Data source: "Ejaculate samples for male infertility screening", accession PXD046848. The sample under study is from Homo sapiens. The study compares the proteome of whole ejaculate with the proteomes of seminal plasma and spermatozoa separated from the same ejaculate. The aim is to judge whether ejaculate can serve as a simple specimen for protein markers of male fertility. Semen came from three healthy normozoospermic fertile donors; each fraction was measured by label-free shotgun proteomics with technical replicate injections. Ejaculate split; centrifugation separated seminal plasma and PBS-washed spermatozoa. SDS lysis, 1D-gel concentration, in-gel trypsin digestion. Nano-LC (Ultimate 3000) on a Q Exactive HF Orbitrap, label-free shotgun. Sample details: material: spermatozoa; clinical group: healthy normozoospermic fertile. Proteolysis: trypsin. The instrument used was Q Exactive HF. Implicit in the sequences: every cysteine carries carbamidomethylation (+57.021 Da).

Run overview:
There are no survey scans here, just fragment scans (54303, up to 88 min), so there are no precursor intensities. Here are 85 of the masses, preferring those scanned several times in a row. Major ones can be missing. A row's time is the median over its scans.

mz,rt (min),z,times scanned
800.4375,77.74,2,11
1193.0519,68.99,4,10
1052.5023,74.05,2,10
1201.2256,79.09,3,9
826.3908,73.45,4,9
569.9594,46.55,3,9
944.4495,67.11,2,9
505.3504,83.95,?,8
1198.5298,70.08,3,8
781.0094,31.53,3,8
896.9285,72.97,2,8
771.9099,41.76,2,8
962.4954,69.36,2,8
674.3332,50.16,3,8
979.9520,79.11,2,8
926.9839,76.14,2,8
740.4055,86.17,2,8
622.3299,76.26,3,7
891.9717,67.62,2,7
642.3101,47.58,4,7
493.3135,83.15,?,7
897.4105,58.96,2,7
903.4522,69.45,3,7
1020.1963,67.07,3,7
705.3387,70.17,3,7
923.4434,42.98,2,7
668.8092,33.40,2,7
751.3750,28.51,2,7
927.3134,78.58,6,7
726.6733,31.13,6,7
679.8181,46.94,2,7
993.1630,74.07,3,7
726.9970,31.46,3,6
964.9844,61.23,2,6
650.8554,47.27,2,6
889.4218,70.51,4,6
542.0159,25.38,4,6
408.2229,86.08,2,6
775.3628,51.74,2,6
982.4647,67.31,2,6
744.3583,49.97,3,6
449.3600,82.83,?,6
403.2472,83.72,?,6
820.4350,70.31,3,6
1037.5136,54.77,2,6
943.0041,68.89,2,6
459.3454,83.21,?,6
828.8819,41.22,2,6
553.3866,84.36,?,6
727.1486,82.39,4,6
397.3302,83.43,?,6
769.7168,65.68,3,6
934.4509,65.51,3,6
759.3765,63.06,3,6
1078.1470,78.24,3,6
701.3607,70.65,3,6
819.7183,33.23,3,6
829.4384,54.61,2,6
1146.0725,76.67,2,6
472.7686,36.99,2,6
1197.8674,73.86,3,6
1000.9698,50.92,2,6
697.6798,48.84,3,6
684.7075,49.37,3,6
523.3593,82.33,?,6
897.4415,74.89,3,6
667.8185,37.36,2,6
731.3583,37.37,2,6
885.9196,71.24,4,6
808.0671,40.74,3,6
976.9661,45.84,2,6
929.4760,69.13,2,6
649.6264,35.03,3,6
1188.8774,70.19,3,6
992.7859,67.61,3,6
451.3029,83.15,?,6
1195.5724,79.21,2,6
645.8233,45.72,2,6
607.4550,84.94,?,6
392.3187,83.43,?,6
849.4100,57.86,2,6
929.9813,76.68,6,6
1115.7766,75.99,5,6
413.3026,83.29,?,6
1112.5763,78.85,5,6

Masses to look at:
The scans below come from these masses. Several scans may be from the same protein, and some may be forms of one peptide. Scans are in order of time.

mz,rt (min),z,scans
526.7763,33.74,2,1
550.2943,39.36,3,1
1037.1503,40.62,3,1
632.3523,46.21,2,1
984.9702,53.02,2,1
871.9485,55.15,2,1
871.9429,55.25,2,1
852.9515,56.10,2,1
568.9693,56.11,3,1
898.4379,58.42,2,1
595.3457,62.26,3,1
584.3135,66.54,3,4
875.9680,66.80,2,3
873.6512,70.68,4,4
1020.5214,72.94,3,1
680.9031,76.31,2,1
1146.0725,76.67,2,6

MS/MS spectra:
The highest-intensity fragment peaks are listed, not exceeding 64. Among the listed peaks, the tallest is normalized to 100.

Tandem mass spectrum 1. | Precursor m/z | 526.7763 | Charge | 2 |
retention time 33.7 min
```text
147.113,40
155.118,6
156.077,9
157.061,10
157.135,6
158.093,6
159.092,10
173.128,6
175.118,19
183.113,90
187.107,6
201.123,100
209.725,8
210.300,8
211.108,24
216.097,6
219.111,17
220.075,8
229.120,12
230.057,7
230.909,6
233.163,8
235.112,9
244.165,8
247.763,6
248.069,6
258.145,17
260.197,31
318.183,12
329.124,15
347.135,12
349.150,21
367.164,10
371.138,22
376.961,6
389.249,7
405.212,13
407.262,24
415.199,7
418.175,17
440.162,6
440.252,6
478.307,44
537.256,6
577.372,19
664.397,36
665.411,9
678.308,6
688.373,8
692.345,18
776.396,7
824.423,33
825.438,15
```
Fragment matches:
147.113,y1
260.197,y2
407.262,y3
478.307,y4
577.372,y5
664.397,y6
824.423,y7
229.120,b2
211.108,b2-H2O
371.138,b3-H2O
201.123,a2
187.107,internal-SV
219.111,internal-AF
220.075,internal-CS-CO
230.057,internal-CS-H2O
248.069,internal-CS
258.145,internal-SVA
318.183,internal-VAF
347.135,internal-VCS
405.212,internal-SVAF
418.175,internal-CSVA
Putative IDs:
* EVCSVAFLK, probability 0.99
Protein: Aquaporin-5 (AQP5, P55064)

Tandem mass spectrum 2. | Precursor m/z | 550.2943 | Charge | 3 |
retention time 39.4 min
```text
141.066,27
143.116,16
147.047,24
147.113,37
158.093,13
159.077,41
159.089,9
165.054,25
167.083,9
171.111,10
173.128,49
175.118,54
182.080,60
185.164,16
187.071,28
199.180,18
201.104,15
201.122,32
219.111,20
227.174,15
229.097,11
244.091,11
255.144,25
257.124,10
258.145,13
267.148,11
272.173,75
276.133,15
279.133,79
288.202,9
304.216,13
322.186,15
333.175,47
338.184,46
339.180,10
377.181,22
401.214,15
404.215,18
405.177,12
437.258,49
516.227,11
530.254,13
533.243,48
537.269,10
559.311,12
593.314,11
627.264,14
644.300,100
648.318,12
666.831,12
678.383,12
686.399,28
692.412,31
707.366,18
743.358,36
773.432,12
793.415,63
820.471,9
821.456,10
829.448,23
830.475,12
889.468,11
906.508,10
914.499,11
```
Fragment matches:
175.118,y1
272.173,y2
401.214,y3
530.254,y4
644.300,y5
743.358,y6
201.122,b2
338.184,b3
437.258,b4
678.383,b6
793.415,b7
906.508,b8
158.093,y1-NH3
255.144,y2-NH3
627.264,y5-NH3
889.468,b8-NH3
173.128,a2
Putative IDs:
* SIHVIQDLVNEEPR, probability 0.99
Protein: Leucine-rich repeat-containing protein 51 (LRRC51, Q96E66)

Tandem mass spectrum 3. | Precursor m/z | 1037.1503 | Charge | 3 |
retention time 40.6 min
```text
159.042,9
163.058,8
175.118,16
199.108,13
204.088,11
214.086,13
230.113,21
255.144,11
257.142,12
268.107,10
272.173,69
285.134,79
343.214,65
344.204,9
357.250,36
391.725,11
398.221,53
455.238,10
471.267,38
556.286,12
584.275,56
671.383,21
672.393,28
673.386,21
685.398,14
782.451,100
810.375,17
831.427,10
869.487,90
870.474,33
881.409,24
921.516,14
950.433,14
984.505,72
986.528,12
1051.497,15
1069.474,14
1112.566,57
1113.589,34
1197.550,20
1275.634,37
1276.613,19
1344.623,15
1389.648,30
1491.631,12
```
Fragment matches:
175.118,y1
272.173,y2
343.214,y3
471.267,y4
685.398,y6
782.451,y7
391.725,y7++
869.487,y8
984.505,y9
1112.566,y10
1275.634,y11
1389.648,y12
285.134,b2
398.221,b3
455.238,b4
584.275,b5
810.375,b7
881.409,b8
1069.474,b10
1197.550,b11
1344.623,b12
1491.631,b13
255.144,y2-NH3
950.433,b9-H2O
1051.497,b10-H2O
257.142,a2
556.286,a5
199.108,internal-PT
230.113,internal-TQ
Putative IDs:
* FHLGEPEASTQFM[Oxidation]TQNYQDSPTLQAPR, probability 0.99
Protein: Phosphatidylethanolamine-binding protein 4 (PEBP4, Q96S96)

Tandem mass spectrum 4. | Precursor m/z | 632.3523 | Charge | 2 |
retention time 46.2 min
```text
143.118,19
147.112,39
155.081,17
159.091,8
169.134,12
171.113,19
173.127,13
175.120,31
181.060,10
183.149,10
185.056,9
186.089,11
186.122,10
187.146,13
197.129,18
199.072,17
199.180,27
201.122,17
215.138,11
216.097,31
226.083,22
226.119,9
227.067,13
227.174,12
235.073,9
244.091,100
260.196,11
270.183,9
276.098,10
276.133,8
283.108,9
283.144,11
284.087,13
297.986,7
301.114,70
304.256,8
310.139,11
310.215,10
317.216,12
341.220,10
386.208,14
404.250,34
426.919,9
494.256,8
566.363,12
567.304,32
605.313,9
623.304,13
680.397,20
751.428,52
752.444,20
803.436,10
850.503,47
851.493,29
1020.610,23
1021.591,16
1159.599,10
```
Fragment matches:
147.112,y1
260.196,y2
317.216,y3
404.250,y4
567.304,y5
680.397,y6
751.428,y7
850.503,y8
1020.610,y10
244.091,b2
301.114,b3
226.083,b2-H2O
227.067,b2-NH3
283.108,b3-H2O
284.087,b3-NH3
216.097,a2
143.118,internal-GI-CO
171.113,internal-GI
270.183,internal-GIV
Putative IDs:
* NEGIVALYSGLK, probability 0.99
Protein: Mitochondrial ornithine transporter 2 (SLC25A2, Q9BXI2)

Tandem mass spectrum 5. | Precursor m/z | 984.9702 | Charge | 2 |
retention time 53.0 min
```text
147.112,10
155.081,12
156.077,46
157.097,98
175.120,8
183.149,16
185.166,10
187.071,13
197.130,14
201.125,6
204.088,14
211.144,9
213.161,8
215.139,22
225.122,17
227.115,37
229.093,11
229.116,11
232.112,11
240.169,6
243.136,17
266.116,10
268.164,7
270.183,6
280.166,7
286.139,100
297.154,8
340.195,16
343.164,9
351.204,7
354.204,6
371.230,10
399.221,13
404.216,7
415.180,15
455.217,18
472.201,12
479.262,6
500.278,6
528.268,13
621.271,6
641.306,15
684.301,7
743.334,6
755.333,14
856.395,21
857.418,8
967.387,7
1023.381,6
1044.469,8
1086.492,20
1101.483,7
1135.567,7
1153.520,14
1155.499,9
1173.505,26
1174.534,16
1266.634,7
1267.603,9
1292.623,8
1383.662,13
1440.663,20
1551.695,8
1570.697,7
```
Fragment matches: nothing assigned
Putative IDs: not identified

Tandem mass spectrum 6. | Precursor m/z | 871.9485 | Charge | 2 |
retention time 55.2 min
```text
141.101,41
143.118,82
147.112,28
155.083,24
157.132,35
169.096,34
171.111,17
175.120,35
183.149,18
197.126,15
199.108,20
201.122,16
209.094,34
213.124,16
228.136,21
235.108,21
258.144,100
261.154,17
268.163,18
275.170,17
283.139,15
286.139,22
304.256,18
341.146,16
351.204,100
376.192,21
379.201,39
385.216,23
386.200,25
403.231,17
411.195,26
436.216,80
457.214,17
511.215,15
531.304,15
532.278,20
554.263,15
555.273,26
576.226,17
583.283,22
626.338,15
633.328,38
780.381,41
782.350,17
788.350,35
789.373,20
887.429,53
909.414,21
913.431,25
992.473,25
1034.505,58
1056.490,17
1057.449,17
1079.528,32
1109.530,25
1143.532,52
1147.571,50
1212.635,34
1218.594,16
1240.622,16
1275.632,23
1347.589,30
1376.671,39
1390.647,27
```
Fragment matches:
175.120,y1
554.263,y4
788.350,y6
887.429,y7
1034.505,y8
1147.571,y9
1218.594,y10
1275.632,y11
1390.647,y12
157.132,a2
Putative IDs:
* AIPAN[Deamidated]GALFVAYEYSR, probability 0.70
* AIPANGALFVAYEYSR via the M+1 peak, probability 0.15
Protein: Mitochondrial ornithine transporter 2 (SLC25A2, Q9BXI2)

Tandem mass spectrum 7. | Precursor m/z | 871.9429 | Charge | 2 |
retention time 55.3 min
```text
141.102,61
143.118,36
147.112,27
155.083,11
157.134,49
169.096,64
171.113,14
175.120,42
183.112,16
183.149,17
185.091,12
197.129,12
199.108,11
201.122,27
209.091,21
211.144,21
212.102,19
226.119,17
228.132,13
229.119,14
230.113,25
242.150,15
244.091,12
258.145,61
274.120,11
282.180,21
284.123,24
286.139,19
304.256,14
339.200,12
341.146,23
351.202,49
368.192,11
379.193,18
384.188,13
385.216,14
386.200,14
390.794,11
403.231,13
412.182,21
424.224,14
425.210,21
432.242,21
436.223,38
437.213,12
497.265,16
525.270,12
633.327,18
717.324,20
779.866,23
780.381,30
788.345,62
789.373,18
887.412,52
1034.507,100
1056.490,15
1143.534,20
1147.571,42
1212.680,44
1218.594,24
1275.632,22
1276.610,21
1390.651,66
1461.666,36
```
Fragment matches:
175.120,y1
425.210,y3
717.324,y5
788.345,y6
887.412,y7
1034.507,y8
1147.571,y9
1218.594,y10
1275.632,y11
1390.651,y12
1461.666,y13
779.866,y14++
282.180,b3
525.270,b6
157.134,a2
497.265,a6
242.150,internal-GAL
244.091,internal-AN[Deamidated]G
284.123,internal-PAN[Deamidated]
341.146,internal-PAN[Deamidated]G
412.182,internal-PAN[Deamidated]GA
Putative IDs:
* AIPAN[Deamidated]GALFVAYEYSR, probability 0.95
Protein: Mitochondrial ornithine transporter 2 (SLC25A2, Q9BXI2)

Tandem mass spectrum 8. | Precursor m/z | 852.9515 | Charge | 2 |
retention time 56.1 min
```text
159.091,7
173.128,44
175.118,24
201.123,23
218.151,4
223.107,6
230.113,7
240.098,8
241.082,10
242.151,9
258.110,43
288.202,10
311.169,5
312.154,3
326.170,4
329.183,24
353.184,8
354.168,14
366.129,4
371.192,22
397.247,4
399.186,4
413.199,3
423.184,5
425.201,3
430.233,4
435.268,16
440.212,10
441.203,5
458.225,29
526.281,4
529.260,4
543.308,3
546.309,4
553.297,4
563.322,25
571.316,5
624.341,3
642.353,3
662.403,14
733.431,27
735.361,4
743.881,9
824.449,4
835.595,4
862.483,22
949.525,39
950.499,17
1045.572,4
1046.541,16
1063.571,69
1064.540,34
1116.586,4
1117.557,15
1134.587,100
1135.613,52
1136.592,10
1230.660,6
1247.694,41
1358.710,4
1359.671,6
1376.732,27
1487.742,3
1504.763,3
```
Fragment matches:
175.118,y1
288.202,y2
435.268,y3
563.322,y4
662.403,y5
733.431,y6
862.483,y7
949.525,y8
1063.571,y9
1134.587,y10
1247.694,y11
624.341,y11++
1376.732,y12
1504.763,y13
201.123,b2
329.183,b3
458.225,b4
571.316,b5
642.353,b6
546.309,y4-NH3
1046.541,y9-NH3
1116.586,y10-H2O
1117.557,y10-NH3
1230.660,y11-NH3
1358.710,y12-H2O
1359.671,y12-NH3
1487.742,y13-NH3
743.881,y13-H2O++
311.169,b3-H2O
312.154,b3-NH3
440.212,b4-H2O
441.203,b4-NH3
553.297,b5-H2O
173.128,a2
430.233,a4
230.113,internal-QE-CO
240.098,internal-QE-H2O
242.151,internal-LQ
258.110,internal-QE
353.184,internal-LQE-H2O
371.192,internal-LQE
Putative IDs:
* SLQELANSEAVQFLR, probability 0.99
Protein: Synaptogyrin-4 (SYNGR4, O95473)

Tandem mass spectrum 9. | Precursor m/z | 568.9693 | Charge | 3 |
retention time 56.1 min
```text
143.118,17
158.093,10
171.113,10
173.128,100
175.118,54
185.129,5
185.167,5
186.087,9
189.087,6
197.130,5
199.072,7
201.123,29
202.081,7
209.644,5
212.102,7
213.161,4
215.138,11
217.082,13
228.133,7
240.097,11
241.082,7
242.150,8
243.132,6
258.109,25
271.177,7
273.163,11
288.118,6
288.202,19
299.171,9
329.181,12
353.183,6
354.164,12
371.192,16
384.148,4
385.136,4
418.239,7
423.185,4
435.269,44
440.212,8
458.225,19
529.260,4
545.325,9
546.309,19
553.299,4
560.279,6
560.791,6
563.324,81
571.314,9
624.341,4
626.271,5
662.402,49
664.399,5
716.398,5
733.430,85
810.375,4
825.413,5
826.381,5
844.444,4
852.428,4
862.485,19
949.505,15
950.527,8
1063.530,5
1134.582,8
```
The same neutral mass as scan 8, in a different charge state and at about the same time. Shared peaks include scan 8's y3, y4, y5, y6, y7, y8, y10 and y11++.
Fragment matches:
175.118,y1
288.202,y2
435.269,y3
563.324,y4
662.402,y5
733.430,y6
862.485,y7
949.505,y8
1134.582,y10
624.341,y11++
201.123,b2
329.181,b3
458.225,b4
571.314,b5
158.093,y1-NH3
271.177,y2-NH3
418.239,y3-NH3
546.309,y4-NH3
716.398,y6-NH3
440.212,b4-H2O
553.299,b5-H2O
825.413,b8-H2O
826.381,b8-NH3
173.128,a2
143.118,internal-AV-CO
171.113,internal-AV
185.129,internal-LA
186.087,internal-AN
189.087,internal-SE-CO
199.072,internal-SE-H2O
202.081,internal-NS
215.138,internal-EL-CO
217.082,internal-SE
228.133,internal-VQ
240.097,internal-QE-H2O
242.150,internal-LQ
243.132,internal-EL
258.109,internal-QE
288.118,internal-SEA
299.171,internal-LAN
353.183,internal-LQE-H2O
371.192,internal-LQE
Putative IDs:
* SLQELANSEAVQFLR, probability 0.99
Protein: Synaptogyrin-4 (SYNGR4, O95473)

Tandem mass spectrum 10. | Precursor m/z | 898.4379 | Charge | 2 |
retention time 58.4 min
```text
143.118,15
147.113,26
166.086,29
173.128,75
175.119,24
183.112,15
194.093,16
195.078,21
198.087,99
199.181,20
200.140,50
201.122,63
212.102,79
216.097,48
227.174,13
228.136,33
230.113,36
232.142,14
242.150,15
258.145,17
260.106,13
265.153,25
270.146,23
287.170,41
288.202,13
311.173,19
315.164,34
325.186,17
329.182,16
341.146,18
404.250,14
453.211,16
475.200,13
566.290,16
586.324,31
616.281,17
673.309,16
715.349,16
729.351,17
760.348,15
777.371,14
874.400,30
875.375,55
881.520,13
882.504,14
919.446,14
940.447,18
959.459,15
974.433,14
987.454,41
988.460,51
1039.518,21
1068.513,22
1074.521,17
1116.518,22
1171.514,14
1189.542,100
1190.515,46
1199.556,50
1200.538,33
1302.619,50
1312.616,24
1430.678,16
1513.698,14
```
Fragment matches:
166.086,y1
265.153,y2
216.097,b3
315.164,b4
475.200,b5
874.400,b8
987.454,b9
1074.521,b10
1189.542,b11
1302.619,b12
1430.678,b13
198.087,b3-H2O
1171.514,b11-H2O
1513.698,b14-H2O
287.170,a4
258.145,internal-SAV
311.173,internal-QTV-H2O
329.182,internal-QTV
453.211,internal-HLSD
Putative IDs:
* GSAVCVYHLSDIQTVF, probability 0.99
Protein: Semaphorin-3C (SEMA3C, Q99985)

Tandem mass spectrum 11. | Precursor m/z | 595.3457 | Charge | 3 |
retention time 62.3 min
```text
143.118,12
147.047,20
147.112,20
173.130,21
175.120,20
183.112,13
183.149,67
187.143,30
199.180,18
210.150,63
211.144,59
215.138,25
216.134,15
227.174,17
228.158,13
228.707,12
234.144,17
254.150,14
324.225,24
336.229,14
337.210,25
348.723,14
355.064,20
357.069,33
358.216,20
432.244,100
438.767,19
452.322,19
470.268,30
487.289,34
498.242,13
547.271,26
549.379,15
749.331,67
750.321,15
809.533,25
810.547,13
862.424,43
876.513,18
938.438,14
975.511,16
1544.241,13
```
Fragment matches:
147.112,y1
234.144,y2
432.244,y4
547.271,y5
749.331,y7
862.424,y8
452.322,b4
348.723,b6++
809.533,b7
216.134,y2-H2O
324.225,internal-PLI
Putative IDs:
* LKPIFPLILSDDPTSK, probability 0.99
Protein: Testis-specific gene 13 protein (TSGA13, Q96PP4)

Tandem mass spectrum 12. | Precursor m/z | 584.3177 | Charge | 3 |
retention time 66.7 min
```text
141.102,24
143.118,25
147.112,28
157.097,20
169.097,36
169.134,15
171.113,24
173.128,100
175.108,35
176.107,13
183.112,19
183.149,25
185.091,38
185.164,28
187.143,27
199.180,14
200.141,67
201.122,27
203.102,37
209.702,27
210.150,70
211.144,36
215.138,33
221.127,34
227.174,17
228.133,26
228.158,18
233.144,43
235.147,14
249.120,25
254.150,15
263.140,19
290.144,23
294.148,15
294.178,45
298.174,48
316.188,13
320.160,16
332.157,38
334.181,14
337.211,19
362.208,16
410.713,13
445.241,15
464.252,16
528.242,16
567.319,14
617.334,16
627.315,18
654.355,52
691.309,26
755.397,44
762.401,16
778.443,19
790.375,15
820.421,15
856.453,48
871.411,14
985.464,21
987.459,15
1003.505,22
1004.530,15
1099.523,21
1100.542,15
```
Fragment matches:
147.112,y1
294.178,y2
567.319,y5
654.355,y6
755.397,y7
856.453,y8
1003.505,y9
203.102,b2
316.188,b3
185.091,b2-H2O
298.174,b3-H2O
617.334,b6-H2O
175.108,a2
320.160,internal-VYG
334.181,internal-YGI
362.208,internal-IFT
Putative IDs:
* TTLVYGIFTTSSSVFK, probability 0.90
Protein: Semaphorin-3C (SEMA3C, Q99985)

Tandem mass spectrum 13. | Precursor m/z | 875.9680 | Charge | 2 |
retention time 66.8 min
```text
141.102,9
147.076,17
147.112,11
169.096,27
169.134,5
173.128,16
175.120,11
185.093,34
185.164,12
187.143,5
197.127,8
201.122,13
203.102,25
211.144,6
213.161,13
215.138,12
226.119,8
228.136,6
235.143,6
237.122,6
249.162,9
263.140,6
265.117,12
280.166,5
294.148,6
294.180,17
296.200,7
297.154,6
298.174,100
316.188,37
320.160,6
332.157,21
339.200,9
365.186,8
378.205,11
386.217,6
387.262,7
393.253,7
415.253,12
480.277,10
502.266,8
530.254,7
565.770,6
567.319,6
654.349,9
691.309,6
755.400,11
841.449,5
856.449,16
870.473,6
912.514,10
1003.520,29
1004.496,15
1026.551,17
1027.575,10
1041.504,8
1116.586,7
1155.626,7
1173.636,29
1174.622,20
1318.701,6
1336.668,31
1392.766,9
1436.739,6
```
The same neutral mass as scan 12, in a different charge state and at about the same time. The peaks in common include scan 12's b3, y1, y2, y5, y6, y7, y8 and y9.
Fragment matches:
147.112,y1
294.180,y2
393.253,y3
480.277,y4
567.319,y5
654.349,y6
755.400,y7
856.449,y8
1003.520,y9
502.266,y9++
1116.586,y10
1173.636,y11
1336.668,y12
203.102,b2
316.188,b3
415.253,b4
1155.626,y11-H2O
185.093,b2-H2O
298.174,b3-H2O
387.262,a4
185.164,internal-LV-CO
187.143,internal-TL-CO
213.161,internal-LV
215.138,internal-TL
235.143,internal-VY-CO
263.140,internal-VY
320.160,internal-VYG
Putative IDs:
* TTLVYGIFTTSSSVFK, probability 0.99
Protein: Semaphorin-3C (SEMA3C, Q99985)

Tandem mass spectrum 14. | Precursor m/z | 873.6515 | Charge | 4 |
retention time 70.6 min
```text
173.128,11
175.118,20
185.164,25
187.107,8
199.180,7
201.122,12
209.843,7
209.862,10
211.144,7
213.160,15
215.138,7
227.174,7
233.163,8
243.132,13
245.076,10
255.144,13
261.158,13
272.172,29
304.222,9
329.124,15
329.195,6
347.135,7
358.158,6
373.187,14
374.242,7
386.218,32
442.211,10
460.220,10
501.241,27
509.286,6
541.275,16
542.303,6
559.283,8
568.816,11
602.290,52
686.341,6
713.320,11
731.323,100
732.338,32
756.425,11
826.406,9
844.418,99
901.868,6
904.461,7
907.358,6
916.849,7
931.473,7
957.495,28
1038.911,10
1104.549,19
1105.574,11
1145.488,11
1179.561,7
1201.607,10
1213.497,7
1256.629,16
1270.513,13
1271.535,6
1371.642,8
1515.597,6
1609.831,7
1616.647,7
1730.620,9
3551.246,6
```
Fragment matches:
175.118,y1
272.172,y2
386.218,y3
501.241,y4
602.290,y5
731.323,y6
844.418,y7
957.495,y8
1104.549,y9
213.160,b2
373.187,b3
460.220,b4
559.283,b5
901.868,b16++
255.144,y2-NH3
713.320,y6-H2O
826.406,y7-H2O
442.211,b4-H2O
541.275,b5-H2O
185.164,a2
173.128,internal-VT-CO
187.107,internal-SV
199.180,internal-LL-CO
201.122,internal-VT
215.138,internal-EL-CO
227.174,internal-LL
233.163,internal-FL-CO
243.132,internal-EL
245.076,internal-DE
261.158,internal-FL
329.124,internal-VCS-H2O
347.135,internal-VCS
358.158,internal-DEL
374.242,internal-FLL
Putative IDs:
* LVCSVTDEDGPETHFDELEDVFLLETDNPR, probability 0.90
Protein: Semaphorin-3C (SEMA3C, Q99985)

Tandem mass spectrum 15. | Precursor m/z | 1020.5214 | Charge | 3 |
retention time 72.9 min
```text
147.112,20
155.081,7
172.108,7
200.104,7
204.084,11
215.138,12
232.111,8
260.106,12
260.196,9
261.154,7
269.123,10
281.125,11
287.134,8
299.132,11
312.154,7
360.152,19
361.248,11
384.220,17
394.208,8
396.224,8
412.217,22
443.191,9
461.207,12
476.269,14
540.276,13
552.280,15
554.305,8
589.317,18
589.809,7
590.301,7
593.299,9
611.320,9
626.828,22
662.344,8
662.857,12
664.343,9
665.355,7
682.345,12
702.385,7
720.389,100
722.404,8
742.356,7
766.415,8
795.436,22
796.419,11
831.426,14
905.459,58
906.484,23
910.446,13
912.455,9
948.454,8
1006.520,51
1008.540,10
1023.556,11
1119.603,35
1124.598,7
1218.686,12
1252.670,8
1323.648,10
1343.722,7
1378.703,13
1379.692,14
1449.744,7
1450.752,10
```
Fragment matches:
147.112,y1
260.196,y2
361.248,y3
476.269,y4
720.389,y6
905.459,y8
1006.520,y9
1119.603,y10
1218.686,y11
1378.703,y12
1449.744,y13
299.132,b4
412.217,b5
540.276,b6
611.320,b7
682.345,b8
795.436,b9
910.446,b10
1023.556,b11
1124.598,b12
1252.670,b14
702.385,y6-H2O
831.426,y7-NH3
281.125,b4-H2O
394.208,b5-H2O
593.299,b7-H2O
664.343,b8-H2O
384.220,a5
155.081,internal-GP
172.108,internal-QA-CO
200.104,internal-QA
215.138,internal-LT
232.111,internal-CV-CO
260.106,internal-CV
269.123,internal-TGQ-H2O
287.134,internal-TGQ
360.152,internal-PFD
396.224,internal-PGIQ
1450.752,y13 iso1
Putative IDs:
* SGPGIQAAIDLTAGAAGGTACVLTGQPFDTIK via the M+1 peak, probability 0.99
Protein: Mitochondrial ornithine transporter 2 (SLC25A2, Q9BXI2)

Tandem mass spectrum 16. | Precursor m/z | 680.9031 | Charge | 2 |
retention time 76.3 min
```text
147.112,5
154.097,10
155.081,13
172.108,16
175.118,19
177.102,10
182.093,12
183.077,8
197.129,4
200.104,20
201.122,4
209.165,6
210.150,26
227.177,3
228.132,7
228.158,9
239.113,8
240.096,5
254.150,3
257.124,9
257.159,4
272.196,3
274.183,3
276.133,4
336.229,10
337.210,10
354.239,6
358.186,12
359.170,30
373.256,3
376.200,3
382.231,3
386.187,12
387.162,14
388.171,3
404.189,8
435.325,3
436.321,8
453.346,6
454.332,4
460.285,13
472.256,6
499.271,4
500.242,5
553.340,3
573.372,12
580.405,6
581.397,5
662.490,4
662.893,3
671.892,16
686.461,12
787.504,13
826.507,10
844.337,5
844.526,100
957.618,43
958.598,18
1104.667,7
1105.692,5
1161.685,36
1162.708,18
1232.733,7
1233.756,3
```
Fragment matches:
175.118,y1
274.183,y2
373.256,y3
460.285,y4
573.372,y5
686.461,y6
787.504,y7
844.526,y8
957.618,y9
1104.667,y10
1161.685,y11
1232.733,y12
200.104,b2
257.124,b3
404.189,b4
257.159,y2-NH3
826.507,y8-H2O
182.093,b2-H2O
183.077,b2-NH3
239.113,b3-H2O
240.096,b3-NH3
386.187,b4-H2O
387.162,b4-NH3
499.271,b5-H2O
500.242,b5-NH3
172.108,a2
376.200,a4
671.892,precursor-H2O++
201.122,internal-LS
227.177,internal-LL
276.133,internal-AGF
Putative IDs:
* QAGFIGTLLSVVR, probability 0.99
Protein: Mitochondrial ornithine transporter 2 (SLC25A2, Q9BXI2)

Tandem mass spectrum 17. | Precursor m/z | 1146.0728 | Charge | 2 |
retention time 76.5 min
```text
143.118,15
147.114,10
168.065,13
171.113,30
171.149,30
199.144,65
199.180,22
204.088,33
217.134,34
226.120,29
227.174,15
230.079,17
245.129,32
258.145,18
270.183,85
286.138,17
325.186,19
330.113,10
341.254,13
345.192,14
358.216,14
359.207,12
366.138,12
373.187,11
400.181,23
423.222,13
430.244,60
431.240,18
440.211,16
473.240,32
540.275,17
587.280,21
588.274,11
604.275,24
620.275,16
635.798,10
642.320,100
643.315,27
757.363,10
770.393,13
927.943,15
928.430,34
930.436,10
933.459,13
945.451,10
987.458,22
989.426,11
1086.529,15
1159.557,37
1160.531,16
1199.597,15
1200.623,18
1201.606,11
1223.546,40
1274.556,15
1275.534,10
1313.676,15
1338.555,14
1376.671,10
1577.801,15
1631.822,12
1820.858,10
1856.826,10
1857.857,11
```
Fragment matches:
359.207,y3
430.244,y4
642.320,y6
987.458,y9
1086.529,y10
1199.597,y11
245.129,b2
373.187,b4
587.280,b6
1631.822,b16-H2O
217.134,a2
345.192,a4
226.120,internal-PGA
286.138,internal-AVD
325.186,internal-PGAV
440.211,internal-PGAVD
Putative IDs:
* FPGAVDGATYILVMVDPDAPSR, probability 0.90
Protein: Phosphatidylethanolamine-binding protein 4 (PEBP4, Q96S96)

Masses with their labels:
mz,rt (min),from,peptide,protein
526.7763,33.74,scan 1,EVCSVAFLK,AQP5
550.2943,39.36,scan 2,SIHVIQDLVNEEPR,LRRC51
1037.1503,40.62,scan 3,FHLGEPEASTQFM[Oxidation]TQNYQDSPTLQAPR,PEBP4
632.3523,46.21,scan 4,NEGIVALYSGLK,SLC25A2
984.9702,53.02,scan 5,not assigned,-
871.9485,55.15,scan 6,AIPAN[Deamidated]GALFVAYEYSR (uncertain),SLC25A2
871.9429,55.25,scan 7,AIPAN[Deamidated]GALFVAYEYSR,SLC25A2
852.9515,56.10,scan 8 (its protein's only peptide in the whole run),SLQELANSEAVQFLR,SYNGR4 (rests on one peptide)
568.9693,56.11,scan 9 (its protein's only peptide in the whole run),SLQELANSEAVQFLR,SYNGR4 (rests on one peptide)
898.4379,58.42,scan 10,GSAVCVYHLSDIQTVF,SEMA3C
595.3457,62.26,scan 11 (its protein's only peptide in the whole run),LKPIFPLILSDDPTSK,TSGA13 (rests on one peptide)
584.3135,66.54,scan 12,TTLVYGIFTTSSSVFK,SEMA3C
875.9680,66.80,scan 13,TTLVYGIFTTSSSVFK,SEMA3C
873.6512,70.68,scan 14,LVCSVTDEDGPETHFDELEDVFLLETDNPR,SEMA3C
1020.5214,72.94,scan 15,SGPGIQAAIDLTAGAAGGTACVLTGQPFDTIK via the M+1 peak,SLC25A2
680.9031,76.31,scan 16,QAGFIGTLLSVVR,SLC25A2
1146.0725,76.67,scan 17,FPGAVDGATYILVMVDPDAPSR,PEBP4

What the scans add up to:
- Scans 3 and 17: 2 peptides of Phosphatidylethanolamine-binding protein 4 (PEBP4, Q96S96). These scans cover residues 81-102 and 184-210 of its 227 residues.
- Scans 4, 6, 7, 15 and 16: 4 peptides of Mitochondrial ornithine transporter 2 (SLC25A2, Q9BXI2). These scans cover residues 3-34, 246-270 and 276-291 of its 301 residues.
- Scans 10, 12, 13 and 14: 3 peptides of Semaphorin-3C (SEMA3C, Q99985). These scans cover residues 288-349 of its 751 residues.